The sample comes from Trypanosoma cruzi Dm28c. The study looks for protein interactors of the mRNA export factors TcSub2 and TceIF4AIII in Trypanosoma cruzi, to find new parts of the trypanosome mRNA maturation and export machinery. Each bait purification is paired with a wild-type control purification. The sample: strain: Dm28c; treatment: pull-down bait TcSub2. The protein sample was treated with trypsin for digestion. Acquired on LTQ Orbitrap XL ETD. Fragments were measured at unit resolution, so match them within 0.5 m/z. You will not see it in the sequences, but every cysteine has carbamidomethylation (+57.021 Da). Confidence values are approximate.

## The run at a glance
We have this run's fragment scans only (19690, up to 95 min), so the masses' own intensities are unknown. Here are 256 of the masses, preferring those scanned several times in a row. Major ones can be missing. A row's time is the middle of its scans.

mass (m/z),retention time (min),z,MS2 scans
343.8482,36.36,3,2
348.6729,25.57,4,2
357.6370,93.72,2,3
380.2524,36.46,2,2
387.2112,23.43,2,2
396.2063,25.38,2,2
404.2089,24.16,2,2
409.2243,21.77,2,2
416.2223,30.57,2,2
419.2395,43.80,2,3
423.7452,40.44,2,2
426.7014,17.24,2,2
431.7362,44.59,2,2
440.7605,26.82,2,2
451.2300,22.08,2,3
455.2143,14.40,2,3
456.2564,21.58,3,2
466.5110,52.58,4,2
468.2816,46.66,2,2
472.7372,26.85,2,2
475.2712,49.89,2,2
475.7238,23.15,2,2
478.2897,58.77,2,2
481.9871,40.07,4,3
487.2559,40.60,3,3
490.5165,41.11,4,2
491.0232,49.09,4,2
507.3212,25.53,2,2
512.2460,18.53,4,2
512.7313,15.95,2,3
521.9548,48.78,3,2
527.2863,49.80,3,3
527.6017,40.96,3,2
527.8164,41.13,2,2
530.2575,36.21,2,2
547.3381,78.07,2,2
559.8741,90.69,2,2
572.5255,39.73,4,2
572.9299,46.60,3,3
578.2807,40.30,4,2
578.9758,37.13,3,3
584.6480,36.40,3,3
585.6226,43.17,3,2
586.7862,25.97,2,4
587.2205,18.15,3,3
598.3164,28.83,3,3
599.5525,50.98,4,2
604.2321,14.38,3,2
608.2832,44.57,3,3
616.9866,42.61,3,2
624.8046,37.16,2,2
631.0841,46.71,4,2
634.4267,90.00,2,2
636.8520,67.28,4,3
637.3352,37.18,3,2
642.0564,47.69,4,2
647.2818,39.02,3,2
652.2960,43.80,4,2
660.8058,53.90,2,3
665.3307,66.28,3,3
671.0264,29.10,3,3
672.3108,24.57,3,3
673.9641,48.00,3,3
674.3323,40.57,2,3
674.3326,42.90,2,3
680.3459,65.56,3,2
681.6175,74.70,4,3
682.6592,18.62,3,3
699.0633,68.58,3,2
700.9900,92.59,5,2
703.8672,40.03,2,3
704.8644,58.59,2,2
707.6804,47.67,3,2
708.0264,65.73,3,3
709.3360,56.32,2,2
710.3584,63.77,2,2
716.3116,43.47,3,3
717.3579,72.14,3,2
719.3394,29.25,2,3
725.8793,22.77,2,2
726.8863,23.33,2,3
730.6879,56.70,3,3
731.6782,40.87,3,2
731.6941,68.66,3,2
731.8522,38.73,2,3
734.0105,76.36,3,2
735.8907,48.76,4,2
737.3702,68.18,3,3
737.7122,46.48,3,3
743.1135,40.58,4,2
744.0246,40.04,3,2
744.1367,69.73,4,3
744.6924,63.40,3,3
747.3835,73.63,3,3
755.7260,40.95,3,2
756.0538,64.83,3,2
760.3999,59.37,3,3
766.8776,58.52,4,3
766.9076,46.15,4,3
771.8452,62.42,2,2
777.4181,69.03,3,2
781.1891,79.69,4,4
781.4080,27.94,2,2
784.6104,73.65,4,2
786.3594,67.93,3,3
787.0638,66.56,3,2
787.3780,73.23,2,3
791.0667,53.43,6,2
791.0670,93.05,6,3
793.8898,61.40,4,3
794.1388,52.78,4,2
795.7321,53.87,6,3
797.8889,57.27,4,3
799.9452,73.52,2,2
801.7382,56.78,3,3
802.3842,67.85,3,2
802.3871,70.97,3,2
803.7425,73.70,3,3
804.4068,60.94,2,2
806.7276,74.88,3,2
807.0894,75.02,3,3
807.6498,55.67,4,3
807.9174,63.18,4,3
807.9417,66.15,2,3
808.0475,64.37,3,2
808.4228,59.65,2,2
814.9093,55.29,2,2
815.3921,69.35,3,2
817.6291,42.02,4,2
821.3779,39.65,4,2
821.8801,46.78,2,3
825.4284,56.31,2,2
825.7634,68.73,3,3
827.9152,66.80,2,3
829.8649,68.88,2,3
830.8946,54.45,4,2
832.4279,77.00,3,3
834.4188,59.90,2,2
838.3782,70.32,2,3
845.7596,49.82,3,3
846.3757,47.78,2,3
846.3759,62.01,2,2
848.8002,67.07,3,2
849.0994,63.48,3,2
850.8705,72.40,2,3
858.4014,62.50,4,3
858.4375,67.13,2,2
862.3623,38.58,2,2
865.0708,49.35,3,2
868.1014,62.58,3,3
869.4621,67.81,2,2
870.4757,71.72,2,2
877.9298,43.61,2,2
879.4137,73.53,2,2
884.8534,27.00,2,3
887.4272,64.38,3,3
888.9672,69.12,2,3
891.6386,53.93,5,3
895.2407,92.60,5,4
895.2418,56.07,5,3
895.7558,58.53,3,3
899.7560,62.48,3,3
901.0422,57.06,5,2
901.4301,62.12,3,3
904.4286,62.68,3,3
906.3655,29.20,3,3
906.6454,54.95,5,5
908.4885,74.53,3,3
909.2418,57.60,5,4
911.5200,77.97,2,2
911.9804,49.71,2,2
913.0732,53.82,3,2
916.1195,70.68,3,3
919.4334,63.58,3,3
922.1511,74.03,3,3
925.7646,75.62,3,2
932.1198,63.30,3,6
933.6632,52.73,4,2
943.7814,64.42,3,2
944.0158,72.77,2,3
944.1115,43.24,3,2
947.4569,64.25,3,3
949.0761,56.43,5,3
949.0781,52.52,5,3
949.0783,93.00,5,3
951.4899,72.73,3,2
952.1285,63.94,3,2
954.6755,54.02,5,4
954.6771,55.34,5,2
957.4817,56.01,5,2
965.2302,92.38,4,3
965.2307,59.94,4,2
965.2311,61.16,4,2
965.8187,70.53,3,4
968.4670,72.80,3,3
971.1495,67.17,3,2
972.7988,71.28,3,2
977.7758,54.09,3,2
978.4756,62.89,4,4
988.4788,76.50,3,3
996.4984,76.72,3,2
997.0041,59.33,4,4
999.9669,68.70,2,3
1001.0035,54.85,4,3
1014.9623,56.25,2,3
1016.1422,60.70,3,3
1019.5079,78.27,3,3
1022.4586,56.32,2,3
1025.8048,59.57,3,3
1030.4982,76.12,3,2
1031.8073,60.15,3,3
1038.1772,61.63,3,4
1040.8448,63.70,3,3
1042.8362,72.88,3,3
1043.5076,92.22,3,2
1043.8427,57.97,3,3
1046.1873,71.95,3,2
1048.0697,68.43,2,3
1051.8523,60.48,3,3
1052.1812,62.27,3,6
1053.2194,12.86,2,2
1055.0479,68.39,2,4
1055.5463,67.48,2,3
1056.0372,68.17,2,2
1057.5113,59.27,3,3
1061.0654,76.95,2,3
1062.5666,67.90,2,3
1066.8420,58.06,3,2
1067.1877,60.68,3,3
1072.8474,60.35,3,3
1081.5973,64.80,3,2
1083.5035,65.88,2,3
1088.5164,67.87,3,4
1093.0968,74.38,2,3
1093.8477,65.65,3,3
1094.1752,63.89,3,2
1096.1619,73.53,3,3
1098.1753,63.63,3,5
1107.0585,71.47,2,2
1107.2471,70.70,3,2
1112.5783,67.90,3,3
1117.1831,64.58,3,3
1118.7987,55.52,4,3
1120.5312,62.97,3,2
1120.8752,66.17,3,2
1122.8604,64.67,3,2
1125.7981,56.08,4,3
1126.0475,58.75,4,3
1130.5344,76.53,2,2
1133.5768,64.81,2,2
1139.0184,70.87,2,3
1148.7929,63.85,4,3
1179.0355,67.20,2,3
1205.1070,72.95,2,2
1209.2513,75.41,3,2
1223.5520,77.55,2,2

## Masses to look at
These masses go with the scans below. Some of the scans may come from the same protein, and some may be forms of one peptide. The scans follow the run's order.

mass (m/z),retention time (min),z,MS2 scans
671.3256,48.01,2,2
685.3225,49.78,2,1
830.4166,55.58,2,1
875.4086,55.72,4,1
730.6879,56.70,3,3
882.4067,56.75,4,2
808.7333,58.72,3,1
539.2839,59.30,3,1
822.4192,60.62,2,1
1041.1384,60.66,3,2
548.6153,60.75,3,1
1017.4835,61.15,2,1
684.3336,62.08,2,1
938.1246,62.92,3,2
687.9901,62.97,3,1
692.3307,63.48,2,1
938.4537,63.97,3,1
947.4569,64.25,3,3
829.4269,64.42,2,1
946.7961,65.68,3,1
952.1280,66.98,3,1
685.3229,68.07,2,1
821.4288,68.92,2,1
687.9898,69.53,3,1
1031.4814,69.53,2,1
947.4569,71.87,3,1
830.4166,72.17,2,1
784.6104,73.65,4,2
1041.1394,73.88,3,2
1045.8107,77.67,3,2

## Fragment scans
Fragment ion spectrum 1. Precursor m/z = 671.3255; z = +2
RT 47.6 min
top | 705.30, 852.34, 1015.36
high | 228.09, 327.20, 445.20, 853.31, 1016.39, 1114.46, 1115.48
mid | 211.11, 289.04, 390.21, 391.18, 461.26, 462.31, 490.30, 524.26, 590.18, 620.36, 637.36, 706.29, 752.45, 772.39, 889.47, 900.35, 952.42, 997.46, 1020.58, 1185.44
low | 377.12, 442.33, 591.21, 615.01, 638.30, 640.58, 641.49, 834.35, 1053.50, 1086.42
Annotation: 289.04 -> y3 +GGR, 390.21 -> y4 +T, 461.26 -> y5 +A, 590.18 -> y6 +E, 705.30 -> y7 +D, 852.34 -> y8 +F, 1015.36 -> y9 +Y, 1114.46 -> y10 +V, 615.01 -> y11 2+ +N, 228.09 -> b2 +IN, 327.20 -> b3 +V, 490.30 -> b4 +Y, 637.36 -> b5 +F, 752.45 -> b6 +D, 952.42 -> b8 +EA, 1053.50 -> b9 +T, 834.35 -> y8-H2O, 997.46 -> y9-H2O, 211.11 -> b2-NH3, 620.36 -> b5-NH3, 591.21 -> y6 isotope, 638.30 -> b5 isotope, 706.29 -> y7 isotope, 853.31 -> y8 isotope, 1016.39 -> y9 isotope, 1115.48 -> y10 isotope
Peptide matches:
- INVYFDEATGGR (confidence 99%)
Source protein: Tubulin beta chain (P08562)

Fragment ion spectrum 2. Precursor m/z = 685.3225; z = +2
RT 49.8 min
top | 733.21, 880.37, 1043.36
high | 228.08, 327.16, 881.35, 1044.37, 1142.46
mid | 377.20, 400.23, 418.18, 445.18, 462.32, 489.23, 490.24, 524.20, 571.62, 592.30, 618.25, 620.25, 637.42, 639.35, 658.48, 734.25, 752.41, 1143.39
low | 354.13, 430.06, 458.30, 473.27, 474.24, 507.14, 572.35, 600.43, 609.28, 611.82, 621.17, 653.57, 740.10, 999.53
Relative to scan 1, this peptide measures about 27.99 Da heavier. Shared peaks include scan 1's b2, b3, b4, b5 and b6. Shifted by that mass: that scan's y4 to 418.18, y5 to 489.23, y6 to 618.25, y7 to 733.21, y8 to 880.37.
Annotation: 418.18 -> y4, 489.23 -> y5 +A, 618.25 -> y6 +E, 733.21 -> y7 +D, 880.37 -> y8 +F, 1043.36 -> y9 +Y, 1142.46 -> y10 +V, 571.62 -> y10 2+, 228.08 -> b2 +IN, 327.16 -> b3 +V, 490.24 -> b4 +Y, 637.42 -> b5 +F, 752.41 -> b6 +D, 400.23 -> y4-H2O, 473.27 -> b4-NH3, 620.25 -> b5-NH3, 462.32 -> a4, 609.28 -> a5, 621.17 -> b5-NH3 isotope, 734.25 -> y7 isotope, 1044.37 -> y9 isotope, 1143.39 -> y10 isotope
Peptide matches:
- INVYFDEAT(fo)GGR (confidence 85%)
- something unlisted (confidence 15%)
Source protein: Tubulin beta chain (P08562)

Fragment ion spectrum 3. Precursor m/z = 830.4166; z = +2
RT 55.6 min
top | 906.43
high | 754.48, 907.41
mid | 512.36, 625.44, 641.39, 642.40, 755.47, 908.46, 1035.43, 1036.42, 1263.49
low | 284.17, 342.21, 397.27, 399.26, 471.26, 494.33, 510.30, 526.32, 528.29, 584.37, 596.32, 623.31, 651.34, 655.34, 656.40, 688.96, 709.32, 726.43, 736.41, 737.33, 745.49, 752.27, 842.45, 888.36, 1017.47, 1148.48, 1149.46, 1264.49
Annotation: 651.34 -> y5, 906.43 -> y8 +PGT, 1035.43 -> y9 +E, 1148.48 -> y10 +L, 1263.49 -> y11 +D, 688.96 -> y12 2+ +I, 745.49 -> y13 2+ +L, 284.17 -> b3 +AVL, 397.27 -> b4 +I, 512.36 -> b5 +D, 625.44 -> b6 +L, 754.48 -> b7 +E, 888.36 -> y8-H2O, 1017.47 -> y9-H2O, 623.31 -> y11-H2O 2+, 494.33 -> b5-H2O, 736.41 -> b7-H2O, 726.43 -> a7, 737.33 -> b7-H2O isotope, 755.47 -> b7 isotope, 907.41 -> y8 isotope, 1036.42 -> y9 isotope, 1149.46 -> y10 isotope, 1264.49 -> y11 isotope
Peptide matches:
- AVLIDLEPGTM(ox)DS(fo)VR (confidence 50%)
- AVLIDLEPGT(fo)M(ox)DSVR (confidence 35%)
- something unlisted (confidence 15%)
Source protein: Tubulin beta chain (P08562)

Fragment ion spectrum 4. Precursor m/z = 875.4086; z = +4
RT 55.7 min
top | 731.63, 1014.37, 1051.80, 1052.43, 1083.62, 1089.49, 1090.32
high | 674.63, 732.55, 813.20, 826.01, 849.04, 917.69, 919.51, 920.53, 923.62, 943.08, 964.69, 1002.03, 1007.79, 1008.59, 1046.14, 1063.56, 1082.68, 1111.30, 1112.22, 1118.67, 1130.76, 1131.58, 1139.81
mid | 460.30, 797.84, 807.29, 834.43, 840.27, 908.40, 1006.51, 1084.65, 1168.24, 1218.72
Annotation: 460.30 -> y4, 674.63 -> y6 +TL, 731.63 -> y7 +G, 919.51 -> y9 +GM, 1006.51 -> y10 +S, 1063.56 -> y11 +G, 1082.68 -> b18 2+, 1168.24 -> b21 2+ +GGG, 1218.72 -> b22 2+ +T, 923.62 -> b26 3+, 1089.49 -> b31 3+, 964.69 -> y20-H2O 2+, 1111.30 -> y22 2+ or b19 2+, 1130.76 -> b20-H2O 2+ or y23-H2O 2+, 1139.81 -> y23 2+ or b20 2+, 732.55 -> y7 isotope, 920.53 -> y9 isotope
Peptide matches:
- KEAESCDCLQGFQICHSLGGGTGSGMGTLLISK (confidence 90%)
Source protein: Tubulin beta chain (P08562)

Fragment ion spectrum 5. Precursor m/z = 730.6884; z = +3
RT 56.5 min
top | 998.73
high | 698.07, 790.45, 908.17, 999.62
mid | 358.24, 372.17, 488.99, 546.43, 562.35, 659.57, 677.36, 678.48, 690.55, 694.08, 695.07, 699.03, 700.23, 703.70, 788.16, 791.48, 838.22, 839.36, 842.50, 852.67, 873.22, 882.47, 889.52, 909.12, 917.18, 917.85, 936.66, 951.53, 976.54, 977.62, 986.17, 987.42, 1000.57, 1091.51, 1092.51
Annotation: 562.35 -> y4, 677.36 -> y5 +D, 790.45 -> y6 +L, 889.52 -> y7 +V, 976.54 -> y8 +S, 488.99 -> y8 2+, 1091.51 -> y9 +D, 546.43 -> y9 2+, 659.57 -> y11 2+ +LI, 788.16 -> y14 2+ +GAE, 852.67 -> y15 2+ +E, 917.18 -> y16 2+ +T(fo), 998.73 -> y17 2+ +Y, 358.24 -> b3 +GHY, 873.22 -> b8, 908.17 -> y16-H2O 2+, 791.48 -> y6 isotope, 977.62 -> y8 isotope, 1092.51 -> y9 isotope
Peptide matches:
- GHYT(fo)EGAELIDSVLDVCRK (confidence 85%)
- something unlisted (confidence 15%)
Source protein: Tubulin beta chain (P08562)

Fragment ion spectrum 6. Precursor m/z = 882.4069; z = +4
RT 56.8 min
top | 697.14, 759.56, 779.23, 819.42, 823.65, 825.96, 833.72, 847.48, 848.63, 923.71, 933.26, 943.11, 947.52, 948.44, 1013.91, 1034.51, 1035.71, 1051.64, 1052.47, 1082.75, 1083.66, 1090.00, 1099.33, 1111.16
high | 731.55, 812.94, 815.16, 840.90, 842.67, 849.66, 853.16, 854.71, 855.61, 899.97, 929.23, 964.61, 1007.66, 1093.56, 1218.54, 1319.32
Annotation: 759.56 -> y7, 947.52 -> y9 +GM, 1034.51 -> y10 +S, 1093.56 -> b9, 1082.75 -> b18 2+, 1111.16 -> b19 2+ +G, 1218.54 -> b22 2+ +GGT, 1319.32 -> b25 2+ +GSG, 1051.64 -> y21 2+ or b30 3+, 948.44 -> y9 isotope
Peptide matches:
- KEAESCDCLQGFQICHSLGGGTGSGMGTLLIS(fo)K (confidence 20%)
- KEAESCDCLQGFQICHSLGGGTGSGMGT(fo)LLISK (confidence 15%)
- something unlisted (confidence 65%)
Source protein: Tubulin beta chain (P08562), if the peptide is right

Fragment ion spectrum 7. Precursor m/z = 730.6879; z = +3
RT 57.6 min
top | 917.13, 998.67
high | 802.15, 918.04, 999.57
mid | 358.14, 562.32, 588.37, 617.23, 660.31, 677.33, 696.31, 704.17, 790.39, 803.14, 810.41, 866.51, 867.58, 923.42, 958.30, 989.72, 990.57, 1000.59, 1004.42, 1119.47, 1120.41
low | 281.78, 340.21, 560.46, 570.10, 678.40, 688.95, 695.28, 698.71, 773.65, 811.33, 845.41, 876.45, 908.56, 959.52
The same precursor as scan 5. A modification may sit on another residue here, which would move the fragments between the two sites. Shared peaks include that scan's b3, y4, y5, y6, y16 2+ and y17 2+.
Annotation: 562.32 -> y4, 281.78 -> y4 2+, 677.33 -> y5 +D, 790.39 -> y6 +L, 1004.42 -> y8 +S(fo)V, 1119.47 -> y9 +D, 560.46 -> y9 2+, 802.15 -> y14 2+, 866.51 -> y15 2+ +E, 917.13 -> y16 2+ +T, 998.67 -> y17 2+ +Y, 358.14 -> b3 +GHY, 588.37 -> b5 +TE, 845.41 -> b8 +GAE, 958.30 -> b9 +L, 989.72 -> y17-H2O 2+, 340.21 -> b3-H2O, 678.40 -> y5 isotope
Peptide matches:
- GHYTEGAELIDS(fo)VLDVCRK (confidence 90%)
Source protein: Tubulin beta chain (P08562)

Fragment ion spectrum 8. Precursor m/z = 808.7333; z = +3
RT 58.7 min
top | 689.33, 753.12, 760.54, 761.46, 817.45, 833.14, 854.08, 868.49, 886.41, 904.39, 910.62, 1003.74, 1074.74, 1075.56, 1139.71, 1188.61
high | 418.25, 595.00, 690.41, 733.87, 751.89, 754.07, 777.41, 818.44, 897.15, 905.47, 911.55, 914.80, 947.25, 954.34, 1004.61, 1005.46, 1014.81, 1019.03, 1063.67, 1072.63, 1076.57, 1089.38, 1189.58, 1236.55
Annotation: 689.33 -> y6, 817.45 -> y8 +GA, 904.39 -> y9 +S, 1089.38 -> y11 +GQ, 1236.55 -> y12 +F, 1063.67 -> y19 2+, 1075.56 -> b9, 1188.61 -> b10 +I, 595.00 -> b10 2+, 833.14 -> b15 2+, 868.49 -> b16 2+ +A, 897.15 -> b17 2+ +G, 954.34 -> b18 2+ +N, 1139.71 -> b21 2+ +NWA, 751.89 -> b13-H2O 2+, 690.41 -> y6 isotope, 818.44 -> y8 isotope, 905.47 -> y9 isotope, 1076.57 -> b9 isotope, 1189.58 -> b10 isotope
Peptide matches:
- GQIFRPDNFIFGQSGAGNNWAK (confidence 99%)
Source protein: Tubulin beta chain (P08562)

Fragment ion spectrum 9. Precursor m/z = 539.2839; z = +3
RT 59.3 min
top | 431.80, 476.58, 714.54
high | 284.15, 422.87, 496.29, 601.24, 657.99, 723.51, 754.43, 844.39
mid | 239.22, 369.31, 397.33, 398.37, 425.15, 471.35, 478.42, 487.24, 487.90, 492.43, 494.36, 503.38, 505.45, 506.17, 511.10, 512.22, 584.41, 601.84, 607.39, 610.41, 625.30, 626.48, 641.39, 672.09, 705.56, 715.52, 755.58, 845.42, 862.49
Annotation: 476.58 -> y4, 607.39 -> y5 +M, 862.49 -> y8 +PGT, 431.80 -> y8 2+, 610.41 -> y11 2+ +DLE, 723.51 -> y13 2+ +LI, 284.15 -> b3 +AVL, 397.33 -> b4 +I, 512.22 -> b5 +D, 625.30 -> b6 +L, 754.43 -> b7 +E, 505.45 -> b10 2+ +PGT, 672.09 -> b13 2+ +MDS, 422.87 -> y8-H2O 2+, 487.24 -> y9-H2O 2+, 657.99 -> y12-H2O 2+, 714.54 -> y13-H2O 2+, 494.36 -> b5-H2O, 496.29 -> y9 2+ or b10-H2O 2+, 626.48 -> b6 isotope, 755.58 -> b7 isotope
Peptide matches:
- AVLIDLEPGTMDSVR (confidence 99%)
Source protein: Tubulin beta chain (P08562)

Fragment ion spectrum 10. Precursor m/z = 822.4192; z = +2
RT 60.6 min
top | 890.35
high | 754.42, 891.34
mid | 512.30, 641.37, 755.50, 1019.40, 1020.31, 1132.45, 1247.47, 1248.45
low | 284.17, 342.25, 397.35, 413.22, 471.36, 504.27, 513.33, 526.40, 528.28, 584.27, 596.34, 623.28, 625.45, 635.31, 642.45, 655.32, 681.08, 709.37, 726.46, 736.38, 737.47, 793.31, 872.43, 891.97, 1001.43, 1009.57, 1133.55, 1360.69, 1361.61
Compared with scan 9, the neutral mass is about 27.99 Da heavier. The peaks in common include that scan's b3, b5, b6 and b7. Moved by the same mass: scan 9's y4 to 504.27, y5 to 635.31, y8 to 890.35.
Annotation: 504.27 -> y4, 635.31 -> y5 +M, 793.31 -> y7 +GT, 890.35 -> y8 +P, 1019.40 -> y9 +E, 1132.45 -> y10 +L, 1247.47 -> y11 +D, 681.08 -> y12 2+ +I, 284.17 -> b3 +AVL, 512.30 -> b5 +ID, 625.45 -> b6 +L, 754.42 -> b7 +E, 1009.57 -> b10 +PGT, 1001.43 -> y9-H2O, 726.46 -> a7, 513.33 -> b5 isotope, 755.50 -> b7 isotope, 891.34 -> y8 isotope, 1020.31 -> y9 isotope, 1133.55 -> y10 isotope, 1248.45 -> y11 isotope
Peptide matches:
- AVLIDLEPGTMDS(fo)VR (confidence 80%)
- something unlisted (confidence 20%)
Source protein: Tubulin beta chain (P08562), if the peptide is right

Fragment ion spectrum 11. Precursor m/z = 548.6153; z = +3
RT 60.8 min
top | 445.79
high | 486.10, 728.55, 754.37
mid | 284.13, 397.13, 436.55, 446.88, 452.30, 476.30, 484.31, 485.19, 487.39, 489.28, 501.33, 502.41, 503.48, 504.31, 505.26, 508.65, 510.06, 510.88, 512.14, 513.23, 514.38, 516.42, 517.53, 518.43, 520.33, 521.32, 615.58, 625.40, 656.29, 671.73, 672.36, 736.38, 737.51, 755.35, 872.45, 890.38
Compared with scan 9, the neutral mass is about 27.99 Da heavier. The peaks in common include scan 9's b3, b5, b6 and b7. Shifted by that mass, divided by the ion's charge: scan 9's y8 to 890.38, y8 2+ to 445.79, y13 2+ to 737.51.
Annotation: 890.38 -> y8, 445.79 -> y8 2+, 510.06 -> y9 2+ +E, 737.51 -> y13 2+, 284.13 -> b3 +AVL, 512.14 -> b5 +ID, 625.40 -> b6 +L, 754.37 -> b7 +E, 486.10 -> y4-H2O, 501.33 -> y9-H2O 2+, 671.73 -> y12-H2O 2+, 728.55 -> y13-H2O 2+, 484.31 -> a5, 397.13 -> b4 or y7 2+, 755.35 -> b7 isotope
Peptide matches:
- AVLIDLEPGTMDS(fo)VR (confidence 80%)
- something unlisted (confidence 20%)
Source protein: Tubulin beta chain (P08562), if the peptide is right

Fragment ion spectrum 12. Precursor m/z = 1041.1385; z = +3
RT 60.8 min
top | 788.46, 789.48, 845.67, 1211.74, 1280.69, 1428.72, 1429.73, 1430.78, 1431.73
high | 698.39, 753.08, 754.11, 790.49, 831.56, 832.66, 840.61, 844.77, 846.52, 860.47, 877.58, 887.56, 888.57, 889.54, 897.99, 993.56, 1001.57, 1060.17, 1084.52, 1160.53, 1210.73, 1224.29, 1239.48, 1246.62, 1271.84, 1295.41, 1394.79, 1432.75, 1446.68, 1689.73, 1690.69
Annotation: 860.47 -> y7, 1160.53 -> y10 +QGD, 840.61 -> y15 2+, 897.99 -> y16 2+ +D, 1224.29 -> y22 2+, 1280.69 -> y23 2+ +I, 1394.79 -> y25 2+ +EV, 831.56 -> y15-H2O 2+, 1271.84 -> y23-H2O 2+, 887.56 -> b7-H2O or y24 3+
Peptide matches:
- FWEVIS(fo)DEHGVDPTGTYQGDSDLQLER (confidence 30%)
- something unlisted (confidence 70%)
Source protein: Tubulin beta chain (P08562), if the peptide is right

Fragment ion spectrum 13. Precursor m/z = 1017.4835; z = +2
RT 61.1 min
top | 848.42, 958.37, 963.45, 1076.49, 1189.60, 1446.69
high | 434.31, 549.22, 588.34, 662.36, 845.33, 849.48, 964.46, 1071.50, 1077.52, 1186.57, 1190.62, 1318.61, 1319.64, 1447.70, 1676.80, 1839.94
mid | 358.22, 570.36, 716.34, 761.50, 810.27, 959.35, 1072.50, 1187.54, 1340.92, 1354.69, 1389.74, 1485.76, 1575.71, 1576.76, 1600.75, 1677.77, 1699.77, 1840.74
Relative to scan 7, this peptide measures about 156.09 Da lighter. The peaks in common include that scan's b3, b5, b8 and b9. Moved by the same mass: scan 7's y8 to 848.42 (y7 here), y9 to 963.45 (y8 here).
Annotation: 434.31 -> y3 +VCR, 549.22 -> y4 +D, 662.36 -> y5 +L, 761.50 -> y6 +V, 848.42 -> y7 +S, 963.45 -> y8 +D, 1076.49 -> y9 +I, 1189.60 -> y10 +L, 1318.61 -> y11 +E, 1389.74 -> y12 +A, 1446.69 -> y13 +G, 1575.71 -> y14 +E, 1676.80 -> y15 +T, 1839.94 -> y16 +Y, 358.22 -> b3 +GHY, 588.34 -> b5 +TE, 716.34 -> b7 +GA, 845.33 -> b8 +E, 958.37 -> b9 +L, 1071.50 -> b10 +I, 1186.57 -> b11 +D, 1485.76 -> b14 +SVL, 1600.75 -> b15 +D, 1699.77 -> b16 +V, 570.36 -> b5-H2O, 1354.69 -> b13-H2O, 849.48 -> y7 isotope, 959.35 -> b9 isotope, 964.46 -> y8 isotope, 1072.50 -> b10 isotope, 1077.52 -> y9 isotope, 1187.54 -> b11 isotope, 1190.62 -> y10 isotope, 1319.64 -> y11 isotope, 1447.70 -> y13 isotope, 1576.76 -> y14 isotope, 1677.77 -> y15 isotope, 1840.74 -> y16 isotope
Peptide matches:
- GHYTEGAELIDSVLDVCR (confidence 99%)
Source protein: Tubulin beta chain (P08562)

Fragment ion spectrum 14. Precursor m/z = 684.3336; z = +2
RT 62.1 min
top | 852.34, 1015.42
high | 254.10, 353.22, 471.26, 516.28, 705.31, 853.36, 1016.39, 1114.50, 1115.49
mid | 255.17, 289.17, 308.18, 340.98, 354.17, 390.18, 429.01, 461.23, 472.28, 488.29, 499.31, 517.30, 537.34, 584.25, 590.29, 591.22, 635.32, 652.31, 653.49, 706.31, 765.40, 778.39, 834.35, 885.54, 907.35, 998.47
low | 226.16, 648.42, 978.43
Compared with scan 1, the neutral mass is about 26.02 Da heavier. Recurring here: that scan's y3, y4, y5, y6, y7, y8, y9 and y10. Shifted by that mass: that scan's b2 to 254.10, b3 to 353.22, b4 to 516.28, b6 to 778.39, b8 to 978.43.
Annotation: 289.17 -> y3 +GGR, 390.18 -> y4 +T, 461.23 -> y5 +A, 590.29 -> y6 +E, 705.31 -> y7 +D, 852.34 -> y8 +F, 1015.42 -> y9 +Y, 1114.50 -> y10 +V, 254.10 -> b2 +(+26)-IN, 353.22 -> b3 +V, 516.28 -> b4 +Y, 778.39 -> b6 +FD, 907.35 -> b7 +E, 978.43 -> b8 +A, 834.35 -> y8-H2O, 998.47 -> y9-NH3, 226.16 -> a2, 488.29 -> a4, 635.32 -> a5, 499.31 -> b4-NH3 or y9-H2O 2+, 354.17 -> b3 isotope, 517.30 -> b4 isotope, 591.22 -> y6 isotope, 706.31 -> y7 isotope, 853.36 -> y8 isotope, 1016.39 -> y9 isotope, 1115.49 -> y10 isotope
Peptide matches:
- (+26)-INVYFDEATGGR (confidence 75%)
- something unlisted (confidence 25%)
Source protein: Tubulin beta chain (P08562), if the peptide is right

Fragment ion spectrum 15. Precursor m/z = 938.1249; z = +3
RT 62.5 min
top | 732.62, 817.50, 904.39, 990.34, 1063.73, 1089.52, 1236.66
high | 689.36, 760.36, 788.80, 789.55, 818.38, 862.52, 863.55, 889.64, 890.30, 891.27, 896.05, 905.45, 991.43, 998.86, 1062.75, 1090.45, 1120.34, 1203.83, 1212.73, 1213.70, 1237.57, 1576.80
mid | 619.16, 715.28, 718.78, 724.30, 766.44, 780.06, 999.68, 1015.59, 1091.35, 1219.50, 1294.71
Relative to scan 8, this peptide measures about 388.17 Da heavier. Shared peaks include scan 8's y6, y8, y9, y11, y12 and y19 2+. Shifted by that mass, divided by the ion's charge: that scan's b10 to 1576.80 (b14 here), b10 2+ to 788.80 (b14 2+ here), b16 2+ to 1062.75 (b20 2+ here).
Annotation: 689.36 -> y6, 760.36 -> y7 +A, 817.50 -> y8 +G, 904.39 -> y9 +S, 1089.52 -> y11 +GQ, 1236.66 -> y12 +F, 990.34 -> y18 2+, 1063.73 -> y19 2+ +F, 1120.34 -> y20 2+ +I, 1212.73 -> y22 2+ +GQ, 732.62 -> b13 2+, 1576.80 -> b14 +I, 788.80 -> b14 2+, 862.52 -> b15 2+ +F, 998.86 -> b18 2+ +GQS, 1062.75 -> b20 2+ +GA, 1219.50 -> y12-NH3, 1203.83 -> y22-H2O 2+, 780.06 -> b14-H2O 2+, 818.38 -> y8 isotope, 905.45 -> y9 isotope, 1090.45 -> y11 isotope, 1237.57 -> y12 isotope
Peptide matches:
- AGPYGQIFRPDNFIFGQSGAGNNWAK (confidence 99%)
Source protein: Tubulin beta chain (P08562)

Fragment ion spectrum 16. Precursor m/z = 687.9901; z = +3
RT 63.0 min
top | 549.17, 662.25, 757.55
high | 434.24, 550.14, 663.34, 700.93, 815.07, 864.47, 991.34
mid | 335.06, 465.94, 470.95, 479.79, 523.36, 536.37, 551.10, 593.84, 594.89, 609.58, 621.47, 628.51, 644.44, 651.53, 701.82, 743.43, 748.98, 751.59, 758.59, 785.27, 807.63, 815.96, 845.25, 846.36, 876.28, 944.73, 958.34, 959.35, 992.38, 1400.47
Relative to scan 13, the neutral mass is about 28.00 Da heavier. Shared peaks include that scan's b8, b9, y3, y4 and y5. Shifted by that mass: scan 13's y7 to 876.28, y8 to 991.34.
Annotation: 335.06 -> y2 +CR, 434.24 -> y3 +V, 549.17 -> y4 +D, 662.25 -> y5 +L, 876.28 -> y7 +S(fo)V, 991.34 -> y8 +D, 609.58 -> y10 2+ +LI, 845.25 -> b8, 958.34 -> b9 +L, 479.79 -> b9 2+, 536.37 -> b10 2+ +I, 593.84 -> b11 2+ +D, 651.53 -> b12 2+ +S(fo), 1400.47 -> b13 +V, 700.93 -> b13 2+, 757.55 -> b14 2+ +L, 815.07 -> b15 2+ +D, 864.47 -> b16 2+ +V, 944.73 -> b17 2+ +C, 550.14 -> y4 isotope, 663.34 -> y5 isotope, 846.36 -> b8 isotope, 959.35 -> b9 isotope, 992.38 -> y8 isotope
Peptide matches:
- GHYTEGAELIDS(fo)VLDVCR (confidence 90%)
Source protein: Tubulin beta chain (P08562)

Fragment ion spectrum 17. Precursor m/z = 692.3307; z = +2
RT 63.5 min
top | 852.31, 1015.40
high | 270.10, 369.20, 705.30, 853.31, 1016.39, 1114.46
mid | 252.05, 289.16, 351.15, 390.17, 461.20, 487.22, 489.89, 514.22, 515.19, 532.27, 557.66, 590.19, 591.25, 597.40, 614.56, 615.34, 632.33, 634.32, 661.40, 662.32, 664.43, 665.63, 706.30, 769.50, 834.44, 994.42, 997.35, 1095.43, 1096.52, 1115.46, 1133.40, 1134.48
Against scan 1, the neutral mass is about 42.01 Da heavier. The peaks in common include that scan's y3, y4, y5, y6, y7, y8, y9 and y10. Shifted by that mass: scan 1's b2 to 270.10, b3 to 369.20, b4 to 532.27, b8 to 994.42, b9 to 1095.43.
Annotation: 289.16 -> y3 +GGR, 390.17 -> y4 +T, 461.20 -> y5 +A, 590.19 -> y6 +E, 705.30 -> y7 +D, 852.31 -> y8 +F, 1015.40 -> y9 +Y, 1114.46 -> y10 +V, 557.66 -> y10 2+, 270.10 -> b2 +(ac)-IN, 369.20 -> b3 +V, 532.27 -> b4 +Y, 994.42 -> b8, 1095.43 -> b9 +T, 834.44 -> y8-H2O, 997.35 -> y9-H2O, 252.05 -> b2-H2O, 351.15 -> b3-H2O, 514.22 -> b4-H2O, 515.19 -> b4-NH3, 661.40 -> b5-H2O, 662.32 -> b5-NH3, 1134.48 -> b10-H2O, 591.25 -> y6 isotope, 706.30 -> y7 isotope, 853.31 -> y8 isotope, 1016.39 -> y9 isotope, 1115.46 -> y10 isotope
Peptide matches:
- (ac)-INVYFDEATGGR (confidence 50%)
- something unlisted (confidence 50%)
Source protein: Tubulin beta chain (P08562), if the peptide is right

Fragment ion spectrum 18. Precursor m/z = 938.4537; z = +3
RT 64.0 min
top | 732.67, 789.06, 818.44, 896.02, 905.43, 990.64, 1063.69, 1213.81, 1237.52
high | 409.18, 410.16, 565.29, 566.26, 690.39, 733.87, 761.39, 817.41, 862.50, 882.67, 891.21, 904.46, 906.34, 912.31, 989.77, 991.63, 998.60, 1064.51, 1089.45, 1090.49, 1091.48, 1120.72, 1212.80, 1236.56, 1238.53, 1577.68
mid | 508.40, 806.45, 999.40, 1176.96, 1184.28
Annotation: 690.39 -> y6, 761.39 -> y7 +A, 818.44 -> y8 +G, 905.43 -> y9 +S, 1090.49 -> y11 +GQ, 1237.52 -> y12 +F, 912.31 -> y17 2+, 1120.72 -> y20 2+ +IFR, 896.02 -> y24 3+, 732.67 -> b13 2+, 789.06 -> b14 2+ +I, 862.50 -> b15 2+ +F, 891.21 -> b16 2+ +G, 998.60 -> b18 2+ +QS, 817.41 -> b8-NH3, 989.77 -> b18-H2O 2+, 806.45 -> y15 2+ or a8, 990.64 -> y18 2+ or b9, 906.34 -> y9 isotope, 1091.48 -> y11 isotope, 1238.53 -> y12 isotope
Peptide matches:
- AGPYGQIFRPDNFIFGQSGAGNN(deam)WAK (confidence 50%)
- AGPYGQIFRPDNFIFGQSGAGN(deam)NWAK (confidence 45%)
Source protein: Tubulin beta chain (P08562)

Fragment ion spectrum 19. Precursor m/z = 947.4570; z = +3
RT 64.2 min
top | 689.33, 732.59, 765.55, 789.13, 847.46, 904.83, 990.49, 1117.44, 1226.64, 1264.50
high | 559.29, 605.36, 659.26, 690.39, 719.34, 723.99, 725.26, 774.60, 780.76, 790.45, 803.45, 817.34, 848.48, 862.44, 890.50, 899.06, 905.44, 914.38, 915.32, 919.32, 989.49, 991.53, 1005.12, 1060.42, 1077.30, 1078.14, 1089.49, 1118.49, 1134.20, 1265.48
Annotation: 689.33 -> y6, 817.34 -> y8 +GA, 1060.42 -> y10 +QS(fo), 1117.44 -> y11 +G, 1264.50 -> y12 +F, 1077.30 -> y19 2+, 1134.20 -> y20 2+ +I, 1226.64 -> y22 2+ +GQ, 990.49 -> b9, 732.59 -> b13 2+, 789.13 -> b14 2+ +I, 862.44 -> b15 2+ +F, 659.26 -> a7 or b12 2+, 991.53 -> b9 isotope, 1118.49 -> y11 isotope, 1265.48 -> y12 isotope
Peptide matches:
- AGPYGQIFRPDNFIFGQS(fo)GAGNNWAK (confidence 40%)
- something unlisted (confidence 60%)
Source protein: Tubulin beta chain (P08562), if the peptide is right

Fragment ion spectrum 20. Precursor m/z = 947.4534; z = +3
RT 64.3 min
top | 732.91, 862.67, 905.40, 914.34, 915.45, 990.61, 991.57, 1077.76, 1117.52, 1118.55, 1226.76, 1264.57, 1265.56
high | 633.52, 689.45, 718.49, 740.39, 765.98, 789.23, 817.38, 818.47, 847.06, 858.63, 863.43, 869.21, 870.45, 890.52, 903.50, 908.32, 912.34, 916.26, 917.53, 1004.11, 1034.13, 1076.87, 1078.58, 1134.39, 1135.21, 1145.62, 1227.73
Annotation: 817.38 -> y8, 1117.52 -> y11 +GQS(fo), 1264.57 -> y12 +F, 1004.11 -> y18 2+, 1077.76 -> y19 2+ +F, 1134.39 -> y20 2+ +I, 1226.76 -> y22 2+ +GQ, 818.47 -> y22 3+, 990.61 -> b9, 789.23 -> b14 2+, 862.67 -> b15 2+ +F, 1076.87 -> b20 2+, 689.45 -> y6 or y13 2+, 1265.56 -> y12 isotope
Peptide matches:
- AGPYGQIFRPDNFIFGQS(fo)GAGNNWAK (confidence 40%)
- something unlisted (confidence 60%)
Source protein: Tubulin beta chain (P08562), if the peptide is right

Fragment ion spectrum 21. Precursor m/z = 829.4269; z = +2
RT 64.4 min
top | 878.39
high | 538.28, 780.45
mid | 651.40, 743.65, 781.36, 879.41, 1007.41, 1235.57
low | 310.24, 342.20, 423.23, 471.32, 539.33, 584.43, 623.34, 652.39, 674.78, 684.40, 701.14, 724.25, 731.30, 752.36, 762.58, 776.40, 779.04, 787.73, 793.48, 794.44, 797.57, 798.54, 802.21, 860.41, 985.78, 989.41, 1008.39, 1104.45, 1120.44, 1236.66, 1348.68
Annotation: 781.36 -> y7, 878.39 -> y8 +P, 1007.41 -> y9 +E, 1120.44 -> y10 +L, 1235.57 -> y11 +D, 310.24 -> b3 +(+26)-AVL, 423.23 -> b4 +I, 538.28 -> b5 +D, 651.40 -> b6 +L, 780.45 -> b7 +E, 860.41 -> y8-H2O, 989.41 -> y9-H2O, 752.36 -> a7, 539.33 -> b5 isotope, 652.39 -> b6 isotope, 879.41 -> y8 isotope, 1008.39 -> y9 isotope, 1236.66 -> y11 isotope
Peptide matches:
- (+26)-AVLIDLEPGTM(ox)DSVR (confidence 90%)
Source protein: Tubulin beta chain (P08562)

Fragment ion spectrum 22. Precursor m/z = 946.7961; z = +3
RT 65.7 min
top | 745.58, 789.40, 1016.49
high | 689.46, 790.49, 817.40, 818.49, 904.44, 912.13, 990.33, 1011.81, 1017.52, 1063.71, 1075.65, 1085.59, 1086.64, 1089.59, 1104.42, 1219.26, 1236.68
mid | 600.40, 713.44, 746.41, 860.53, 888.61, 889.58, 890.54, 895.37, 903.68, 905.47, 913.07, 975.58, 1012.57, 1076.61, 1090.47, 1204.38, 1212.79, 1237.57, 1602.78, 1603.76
Against scan 15, this peptide measures about 26.01 Da heavier. The peaks in common include scan 15's y6, y8, y9, y11, y12, y18 2+, y19 2+ and y22 2+. Shifted by that mass, divided by the ion's charge: scan 15's b13 2+ to 745.58, b14 to 1602.78, b18 2+ to 1011.81, b20 2+ to 1075.65.
Annotation: 689.46 -> y6, 817.40 -> y8 +GA, 904.44 -> y9 +S, 1089.59 -> y11 +GQ, 1236.68 -> y12 +F, 912.13 -> y17 2+, 990.33 -> y18 2+ +R, 1063.71 -> y19 2+ +F, 1212.79 -> y22 2+ +GQI, 600.40 -> b6, 713.44 -> b7 +I, 860.53 -> b8 +F, 1016.49 -> b9 +R, 745.58 -> b13 2+, 1602.78 -> b14 +I, 1011.81 -> b18 2+, 1075.65 -> b20 2+ +GA, 1104.42 -> b21 2+ +G, 1085.59 -> a10, 818.49 -> y8 isotope, 905.47 -> y9 isotope, 1017.52 -> b9 isotope, 1090.47 -> y11 isotope, 1237.57 -> y12 isotope, 1603.76 -> b14 isotope
Peptide matches:
- (+26)-AGPYGQIFRPDNFIFGQSGAGNNWAK (confidence 85%)
- something unlisted (confidence 15%)
Source protein: Tubulin beta chain (P08562)

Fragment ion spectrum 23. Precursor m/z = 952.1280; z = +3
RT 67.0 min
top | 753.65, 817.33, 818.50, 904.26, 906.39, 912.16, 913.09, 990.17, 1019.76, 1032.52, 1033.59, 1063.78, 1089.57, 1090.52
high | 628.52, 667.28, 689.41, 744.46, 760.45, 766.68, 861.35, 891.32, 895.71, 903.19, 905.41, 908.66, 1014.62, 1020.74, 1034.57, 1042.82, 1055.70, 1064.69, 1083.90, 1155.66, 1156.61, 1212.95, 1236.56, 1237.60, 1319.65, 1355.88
Annotation: no assignments
Peptide matches: unknown

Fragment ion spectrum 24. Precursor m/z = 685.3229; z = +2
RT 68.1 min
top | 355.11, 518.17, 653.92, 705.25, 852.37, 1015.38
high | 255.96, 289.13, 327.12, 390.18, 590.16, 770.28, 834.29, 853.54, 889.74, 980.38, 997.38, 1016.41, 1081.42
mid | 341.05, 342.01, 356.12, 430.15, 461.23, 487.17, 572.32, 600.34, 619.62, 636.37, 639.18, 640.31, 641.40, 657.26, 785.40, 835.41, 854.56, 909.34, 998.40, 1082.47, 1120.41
Against scan 1, the neutral mass is about 27.99 Da heavier. Shared peaks include scan 1's y3, y4, y5, y6, y7, y8 and y9. Shifted by that mass: scan 1's b2 to 255.96, b3 to 355.11, b4 to 518.17, b8 to 980.38, b9 to 1081.42.
Annotation: 289.13 -> y3 +GGR, 390.18 -> y4 +T, 461.23 -> y5 +A, 590.16 -> y6 +E, 705.25 -> y7 +D, 852.37 -> y8 +F, 1015.38 -> y9 +Y, 255.96 -> b2 +(fo)-IN, 355.11 -> b3 +V, 518.17 -> b4 +Y, 909.34 -> b7 +FDE, 980.38 -> b8 +A, 1081.42 -> b9 +T, 572.32 -> y6-H2O, 834.29 -> y8-H2O, 1120.41 -> b10-H2O, 327.12 -> a3, 356.12 -> b3 isotope, 835.41 -> y8-H2O isotope, 853.54 -> y8 isotope, 1016.41 -> y9 isotope, 1082.47 -> b9 isotope
Peptide matches:
- (fo)-INVYFDEATGGR (confidence 90%)
Source protein: Tubulin beta chain (P08562)

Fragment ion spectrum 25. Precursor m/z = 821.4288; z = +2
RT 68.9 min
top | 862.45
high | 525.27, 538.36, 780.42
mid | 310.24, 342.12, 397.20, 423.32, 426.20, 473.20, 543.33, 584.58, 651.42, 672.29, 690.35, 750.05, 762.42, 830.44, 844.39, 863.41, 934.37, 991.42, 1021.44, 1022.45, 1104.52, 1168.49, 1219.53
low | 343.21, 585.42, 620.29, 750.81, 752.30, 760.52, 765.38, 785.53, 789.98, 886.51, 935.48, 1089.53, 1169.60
Compared with scan 21, this peptide measures about 16.00 Da lighter. Shared peaks include that scan's b3, b4, b5, b6 and b7. Moved by the same mass: scan 21's y7 to 765.38, y8 to 862.45, y9 to 991.42, y10 to 1104.52, y11 to 1219.53.
Annotation: 765.38 -> y7, 862.45 -> y8 +P, 991.42 -> y9 +E, 1104.52 -> y10 +L, 1219.53 -> y11 +D, 310.24 -> b3 +(+26)-AVL, 423.32 -> b4 +I, 538.36 -> b5 +D, 651.42 -> b6 +L, 780.42 -> b7 +E, 934.37 -> b9 +PG, 690.35 -> y6-H2O, 844.39 -> y8-H2O, 762.42 -> b7-H2O, 863.41 -> y8 isotope, 935.48 -> b9 isotope
Peptide matches:
- (+26)-AVLIDLEPGTMDSVR (confidence 90%)
Source protein: Tubulin beta chain (P08562)

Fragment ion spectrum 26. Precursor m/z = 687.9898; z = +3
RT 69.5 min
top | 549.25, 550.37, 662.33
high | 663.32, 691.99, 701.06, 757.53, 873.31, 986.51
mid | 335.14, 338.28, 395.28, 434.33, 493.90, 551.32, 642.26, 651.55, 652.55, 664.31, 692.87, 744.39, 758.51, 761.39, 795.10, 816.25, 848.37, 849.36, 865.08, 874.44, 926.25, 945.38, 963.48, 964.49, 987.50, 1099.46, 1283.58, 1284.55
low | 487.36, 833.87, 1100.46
The same precursor as scan 16, but 7 min later. A modification may sit on another residue here, which would move the fragments between the two sites. The peaks in common include scan 16's b13 2+, b14 2+, y2, y3, y4 and y5.
Annotation: 335.14 -> y2 +CR, 434.33 -> y3 +V, 549.25 -> y4 +D, 662.33 -> y5 +L, 761.39 -> y6 +V, 848.37 -> y7 +S, 963.48 -> y8 +D, 487.36 -> b4, 873.31 -> b8, 986.51 -> b9 +L, 493.90 -> b9 2+, 1099.46 -> b10 +I, 701.06 -> b13 2+ +DSV, 757.53 -> b14 2+ +L, 945.38 -> y8-H2O, 1283.58 -> b12-H2O, 642.26 -> b12-H2O 2+, 691.99 -> b13-H2O 2+, 651.55 -> b12 2+ or y11-NH3 2+, 744.39 -> b7 or y6-NH3, 663.32 -> y5 isotope, 874.44 -> b8 isotope, 964.49 -> y8 isotope, 987.50 -> b9 isotope, 1100.46 -> b10 isotope
Peptide matches:
- (fo)-GHYTEGAELIDSVLDVCR (confidence 55%)
- GHYT(fo)EGAELIDSVLDVCR (confidence 25%)
- something unlisted (confidence 20%)
Source protein: Tubulin beta chain (P08562), if the peptide is right

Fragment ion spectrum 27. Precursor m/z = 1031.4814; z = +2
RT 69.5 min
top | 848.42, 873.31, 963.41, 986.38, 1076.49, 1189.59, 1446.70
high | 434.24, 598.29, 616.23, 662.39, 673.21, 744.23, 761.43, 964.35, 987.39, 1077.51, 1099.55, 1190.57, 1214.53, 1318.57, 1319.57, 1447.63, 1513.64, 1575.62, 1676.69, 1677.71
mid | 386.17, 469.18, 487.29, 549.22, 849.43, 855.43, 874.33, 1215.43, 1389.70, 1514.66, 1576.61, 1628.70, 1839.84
The same neutral mass as scan 16, at another charge, but 7 min later. A modification may sit on another residue here, which would move the fragments between the two sites. The peaks in common include scan 16's y3, y4 and y5.
Annotation: 434.24 -> y3 +VCR, 549.22 -> y4 +D, 662.39 -> y5 +L, 761.43 -> y6 +V, 848.42 -> y7 +S, 963.41 -> y8 +D, 1076.49 -> y9 +I, 1189.59 -> y10 +L, 1318.57 -> y11 +E, 1389.70 -> y12 +A, 1446.70 -> y13 +G, 1575.62 -> y14 +E, 1676.69 -> y15 +T, 1839.84 -> y16 +Y, 386.17 -> b3 +(fo)-GHY, 487.29 -> b4 +T, 616.23 -> b5 +E, 673.21 -> b6 +G, 744.23 -> b7 +A, 873.31 -> b8 +E, 986.38 -> b9 +L, 1099.55 -> b10 +I, 1214.53 -> b11 +D, 1513.64 -> b14 +SVL, 1628.70 -> b15 +D, 469.18 -> b4-H2O, 598.29 -> b5-H2O, 855.43 -> b8-H2O or b16-H2O 2+, 849.43 -> y7 isotope, 874.33 -> b8 isotope, 964.35 -> y8 isotope, 987.39 -> b9 isotope, 1077.51 -> y9 isotope, 1190.57 -> y10 isotope, 1215.43 -> b11 isotope, 1319.57 -> y11 isotope, 1447.63 -> y13 isotope, 1514.66 -> b14 isotope, 1576.61 -> y14 isotope, 1677.71 -> y15 isotope
Peptide matches:
- (fo)-GHYTEGAELIDSVLDVCR (confidence 90%)
Source protein: Tubulin beta chain (P08562)

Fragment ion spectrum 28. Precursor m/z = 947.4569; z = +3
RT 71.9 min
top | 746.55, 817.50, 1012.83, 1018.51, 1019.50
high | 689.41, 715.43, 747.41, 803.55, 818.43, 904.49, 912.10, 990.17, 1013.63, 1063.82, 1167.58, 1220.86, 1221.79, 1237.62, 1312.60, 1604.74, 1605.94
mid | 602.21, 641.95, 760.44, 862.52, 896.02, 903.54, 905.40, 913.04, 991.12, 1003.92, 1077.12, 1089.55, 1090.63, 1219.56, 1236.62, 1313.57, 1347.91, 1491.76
Relative to scan 15, this peptide measures about 28.00 Da heavier. The peaks in common include scan 15's y6, y7, y8, y9, y11, y12, y18 2+ and y19 2+. Moved by the same mass, divided by the ion's charge: scan 15's b13 2+ to 746.55, b14 to 1604.74, b18 2+ to 1012.83.
Annotation: 689.41 -> y6, 760.44 -> y7 +A, 817.50 -> y8 +G, 904.49 -> y9 +S, 1089.55 -> y11 +GQ, 1236.62 -> y12 +F, 912.10 -> y17 2+, 990.17 -> y18 2+ +R, 1063.82 -> y19 2+ +F, 602.21 -> b6, 715.43 -> b7 +I, 862.52 -> b8 +F, 1018.51 -> b9 +R, 1491.76 -> b13, 746.55 -> b13 2+, 1604.74 -> b14 +I, 1012.83 -> b18 2+, 1312.60 -> b24 2+, 1347.91 -> b25 2+ +A, 896.02 -> b16-H2O 2+, 1219.56 -> y12-NH3 or b23 2+, 818.43 -> y8 isotope, 905.40 -> y9 isotope, 1019.50 -> b9 isotope, 1605.94 -> b14 isotope
Peptide matches:
- (fo)-AGPYGQIFRPDNFIFGQSGAGNNWAK (confidence 85%)
- something unlisted (confidence 15%)
Source protein: Tubulin beta chain (P08562)

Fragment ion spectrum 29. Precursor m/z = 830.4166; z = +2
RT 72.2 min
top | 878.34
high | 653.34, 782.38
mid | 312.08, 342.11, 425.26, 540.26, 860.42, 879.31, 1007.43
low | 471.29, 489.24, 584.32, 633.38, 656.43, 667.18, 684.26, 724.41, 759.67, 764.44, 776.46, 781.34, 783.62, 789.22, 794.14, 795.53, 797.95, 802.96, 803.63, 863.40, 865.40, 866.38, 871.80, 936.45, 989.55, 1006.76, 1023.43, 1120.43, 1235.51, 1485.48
Compared with scan 21, the neutral mass is about 1.98 Da heavier. The peaks in common include that scan's y7, y8, y9, y10 and y11.
Annotation: 724.41 -> y6, 781.34 -> y7 +G, 878.34 -> y8 +P, 1007.43 -> y9 +E, 1120.43 -> y10 +L, 1235.51 -> y11 +D, 312.08 -> b3 +(fo)-AVL, 425.26 -> b4 +I, 540.26 -> b5 +D, 653.34 -> b6 +L, 782.38 -> b7 +E, 936.45 -> b9 +PG, 860.42 -> y8-H2O, 764.44 -> b7-H2O, 879.31 -> y8 isotope
Peptide matches:
- (fo)-AVLIDLEPGTM(ox)DSVR (confidence 90%)
Source protein: Tubulin beta chain (P08562)

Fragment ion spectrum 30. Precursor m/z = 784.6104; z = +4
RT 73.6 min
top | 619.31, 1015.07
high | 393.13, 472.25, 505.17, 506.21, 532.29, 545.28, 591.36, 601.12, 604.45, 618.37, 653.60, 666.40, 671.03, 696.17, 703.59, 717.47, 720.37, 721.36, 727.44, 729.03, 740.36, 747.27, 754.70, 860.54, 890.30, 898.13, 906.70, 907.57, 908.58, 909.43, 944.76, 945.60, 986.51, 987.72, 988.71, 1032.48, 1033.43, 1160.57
Annotation: 545.28 -> y4, 860.54 -> y7 +SDL, 1032.48 -> y9 +GD, 1160.57 -> y10 +Q, 898.13 -> y16 2+, 505.17 -> b3 +(ac)-FWE, 604.45 -> b4 +V, 717.47 -> b5 +I, 729.03 -> b12 2+, 988.71 -> b17 2+
Peptide matches:
- (ac)-FWEVISDEHGVDPTGTYQGDSDLQLER (confidence 40%)
- something unlisted (confidence 60%)
Source protein: Tubulin beta chain (P08562), if the peptide is right

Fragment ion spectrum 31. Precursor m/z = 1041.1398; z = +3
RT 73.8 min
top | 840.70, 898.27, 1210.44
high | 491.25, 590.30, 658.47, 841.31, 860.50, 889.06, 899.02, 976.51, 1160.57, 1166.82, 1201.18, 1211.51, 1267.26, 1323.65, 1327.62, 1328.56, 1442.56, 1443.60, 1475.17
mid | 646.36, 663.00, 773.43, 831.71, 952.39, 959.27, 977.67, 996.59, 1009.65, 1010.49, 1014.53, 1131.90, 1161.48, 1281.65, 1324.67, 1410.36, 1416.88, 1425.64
Annotation: 658.47 -> y5, 773.43 -> y6 +D, 860.50 -> y7 +S, 1160.57 -> y10 +QGD, 1323.65 -> y11 +Y, 840.70 -> y15 2+, 898.27 -> y16 2+ +D, 1166.82 -> y21 2+, 1210.44 -> y22 2+ +S, 491.25 -> b3 +(fo)-FWE, 590.30 -> b4 +V, 1327.62 -> b11, 1442.56 -> b12 +D, 1131.90 -> b20 2+, 1014.53 -> y9-H2O, 889.06 -> y16-H2O 2+, 1201.18 -> y22-H2O 2+, 1161.48 -> y10 isotope, 1324.67 -> y11 isotope, 1443.60 -> b12 isotope
Peptide matches:
- (fo)-FWEVISDEHGVDPTGTYQGDSDLQLER (confidence 35%)
- something unlisted (confidence 65%)
Source protein: Tubulin beta chain (P08562), if the peptide is right

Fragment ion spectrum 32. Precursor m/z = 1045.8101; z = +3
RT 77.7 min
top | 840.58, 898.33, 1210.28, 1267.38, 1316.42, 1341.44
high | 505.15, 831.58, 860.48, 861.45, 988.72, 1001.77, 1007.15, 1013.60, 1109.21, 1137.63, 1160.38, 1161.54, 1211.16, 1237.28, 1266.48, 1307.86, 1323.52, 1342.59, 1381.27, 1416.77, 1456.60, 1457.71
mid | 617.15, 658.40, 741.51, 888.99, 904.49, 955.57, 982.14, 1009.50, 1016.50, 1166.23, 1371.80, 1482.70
Annotation: 658.40 -> y5, 860.48 -> y7 +SD, 1160.38 -> y10 +QGD, 1323.52 -> y11 +Y, 741.51 -> y13 2+ +GT, 840.58 -> y15 2+ +PT, 898.33 -> y16 2+ +D, 1109.21 -> y20 2+, 1210.28 -> y22 2+ +SD, 1266.48 -> y23 2+ +I, 1316.42 -> y24 2+ +V, 505.15 -> b3 +(ac)-FWE, 1341.44 -> b11, 1456.60 -> b12 +D, 988.72 -> b17 2+, 1416.77 -> b25 2+, 888.99 -> y16-H2O 2+, 1371.80 -> y25-H2O 2+, 1161.54 -> y10 isotope, 1342.59 -> b11 isotope, 1457.71 -> b12 isotope
Peptide matches:
- (ac)-FWEVISDEHGVDPTGTYQGDSDLQLER (confidence 75%)
- something unlisted (confidence 25%)
Source protein: Tubulin beta chain (P08562), if the peptide is right

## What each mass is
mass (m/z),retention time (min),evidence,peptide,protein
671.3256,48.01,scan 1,INVYFDEATGGR,Tubulin beta chain (P08562)
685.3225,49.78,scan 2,INVYFDEAT(fo)GGR,Tubulin beta chain (P08562)
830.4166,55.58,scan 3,AVLIDLEPGTM(ox)DS(fo)VR (site uncertain),Tubulin beta chain (P08562)
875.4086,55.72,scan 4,KEAESCDCLQGFQICHSLGGGTGSGMGTLLISK,Tubulin beta chain (P08562)
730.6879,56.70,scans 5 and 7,GHYTEGAELIDS(fo)VLDVCRK,Tubulin beta chain (P08562)
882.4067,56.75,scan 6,KEAESCDCLQGFQICHSLGGGTGSGMGTLLIS(fo)K (only a guess),"Tubulin beta chain (P08562), if the peptide is right"
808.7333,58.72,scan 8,GQIFRPDNFIFGQSGAGNNWAK,Tubulin beta chain (P08562)
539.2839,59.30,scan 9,AVLIDLEPGTMDSVR,Tubulin beta chain (P08562)
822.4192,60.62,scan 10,AVLIDLEPGTMDS(fo)VR (uncertain),"Tubulin beta chain (P08562), if the peptide is right"
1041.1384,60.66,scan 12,FWEVIS(fo)DEHGVDPTGTYQGDSDLQLER (only a guess),"Tubulin beta chain (P08562), if the peptide is right"
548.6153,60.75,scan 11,AVLIDLEPGTMDS(fo)VR (uncertain),"Tubulin beta chain (P08562), if the peptide is right"
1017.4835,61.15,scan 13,GHYTEGAELIDSVLDVCR,Tubulin beta chain (P08562)
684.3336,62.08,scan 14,(+26)-INVYFDEATGGR (uncertain),"Tubulin beta chain (P08562), if the peptide is right"
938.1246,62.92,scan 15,AGPYGQIFRPDNFIFGQSGAGNNWAK,Tubulin beta chain (P08562)
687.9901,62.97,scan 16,GHYTEGAELIDS(fo)VLDVCR,Tubulin beta chain (P08562)
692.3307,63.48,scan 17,(ac)-INVYFDEATGGR (uncertain),"Tubulin beta chain (P08562), if the peptide is right"
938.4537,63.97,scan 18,AGPYGQIFRPDNFIFGQSGAGNN(deam)WAK (site uncertain),Tubulin beta chain (P08562)
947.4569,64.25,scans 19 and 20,AGPYGQIFRPDNFIFGQS(fo)GAGNNWAK (only a guess),"Tubulin beta chain (P08562), if the peptide is right"
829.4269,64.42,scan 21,(+26)-AVLIDLEPGTM(ox)DSVR,Tubulin beta chain (P08562)
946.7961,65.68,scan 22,(+26)-AGPYGQIFRPDNFIFGQSGAGNNWAK,Tubulin beta chain (P08562)
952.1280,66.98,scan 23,unlabelled,-
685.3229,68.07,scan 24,(fo)-INVYFDEATGGR,Tubulin beta chain (P08562)
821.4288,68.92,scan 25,(+26)-AVLIDLEPGTMDSVR,Tubulin beta chain (P08562)
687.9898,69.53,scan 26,(fo)-GHYTEGAELIDSVLDVCR (uncertain),"Tubulin beta chain (P08562), if the peptide is right"
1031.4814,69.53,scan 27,(fo)-GHYTEGAELIDSVLDVCR,Tubulin beta chain (P08562)
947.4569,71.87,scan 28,(fo)-AGPYGQIFRPDNFIFGQSGAGNNWAK,Tubulin beta chain (P08562)
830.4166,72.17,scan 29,(fo)-AVLIDLEPGTM(ox)DSVR,Tubulin beta chain (P08562)
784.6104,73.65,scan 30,(ac)-FWEVISDEHGVDPTGTYQGDSDLQLER (only a guess),"Tubulin beta chain (P08562), if the peptide is right"
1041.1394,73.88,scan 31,(fo)-FWEVISDEHGVDPTGTYQGDSDLQLER (only a guess),"Tubulin beta chain (P08562), if the peptide is right"
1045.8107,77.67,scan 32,(ac)-FWEVISDEHGVDPTGTYQGDSDLQLER (uncertain),"Tubulin beta chain (P08562), if the peptide is right"

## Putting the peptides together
- Scans 1, 2, 3, 4, 5, 7, 8, 9, 13, 15, 16, 18, 21, 22, 24, 25, 27, 28 and 29: 7 peptides of Tubulin beta chain (P08562). These scans cover residues 47-58 and 63-154 of its 442 residues. Scans 6, 10, 11, 12, 14, 17, 19, 20, 26, 30, 31 and 32 may belong here too.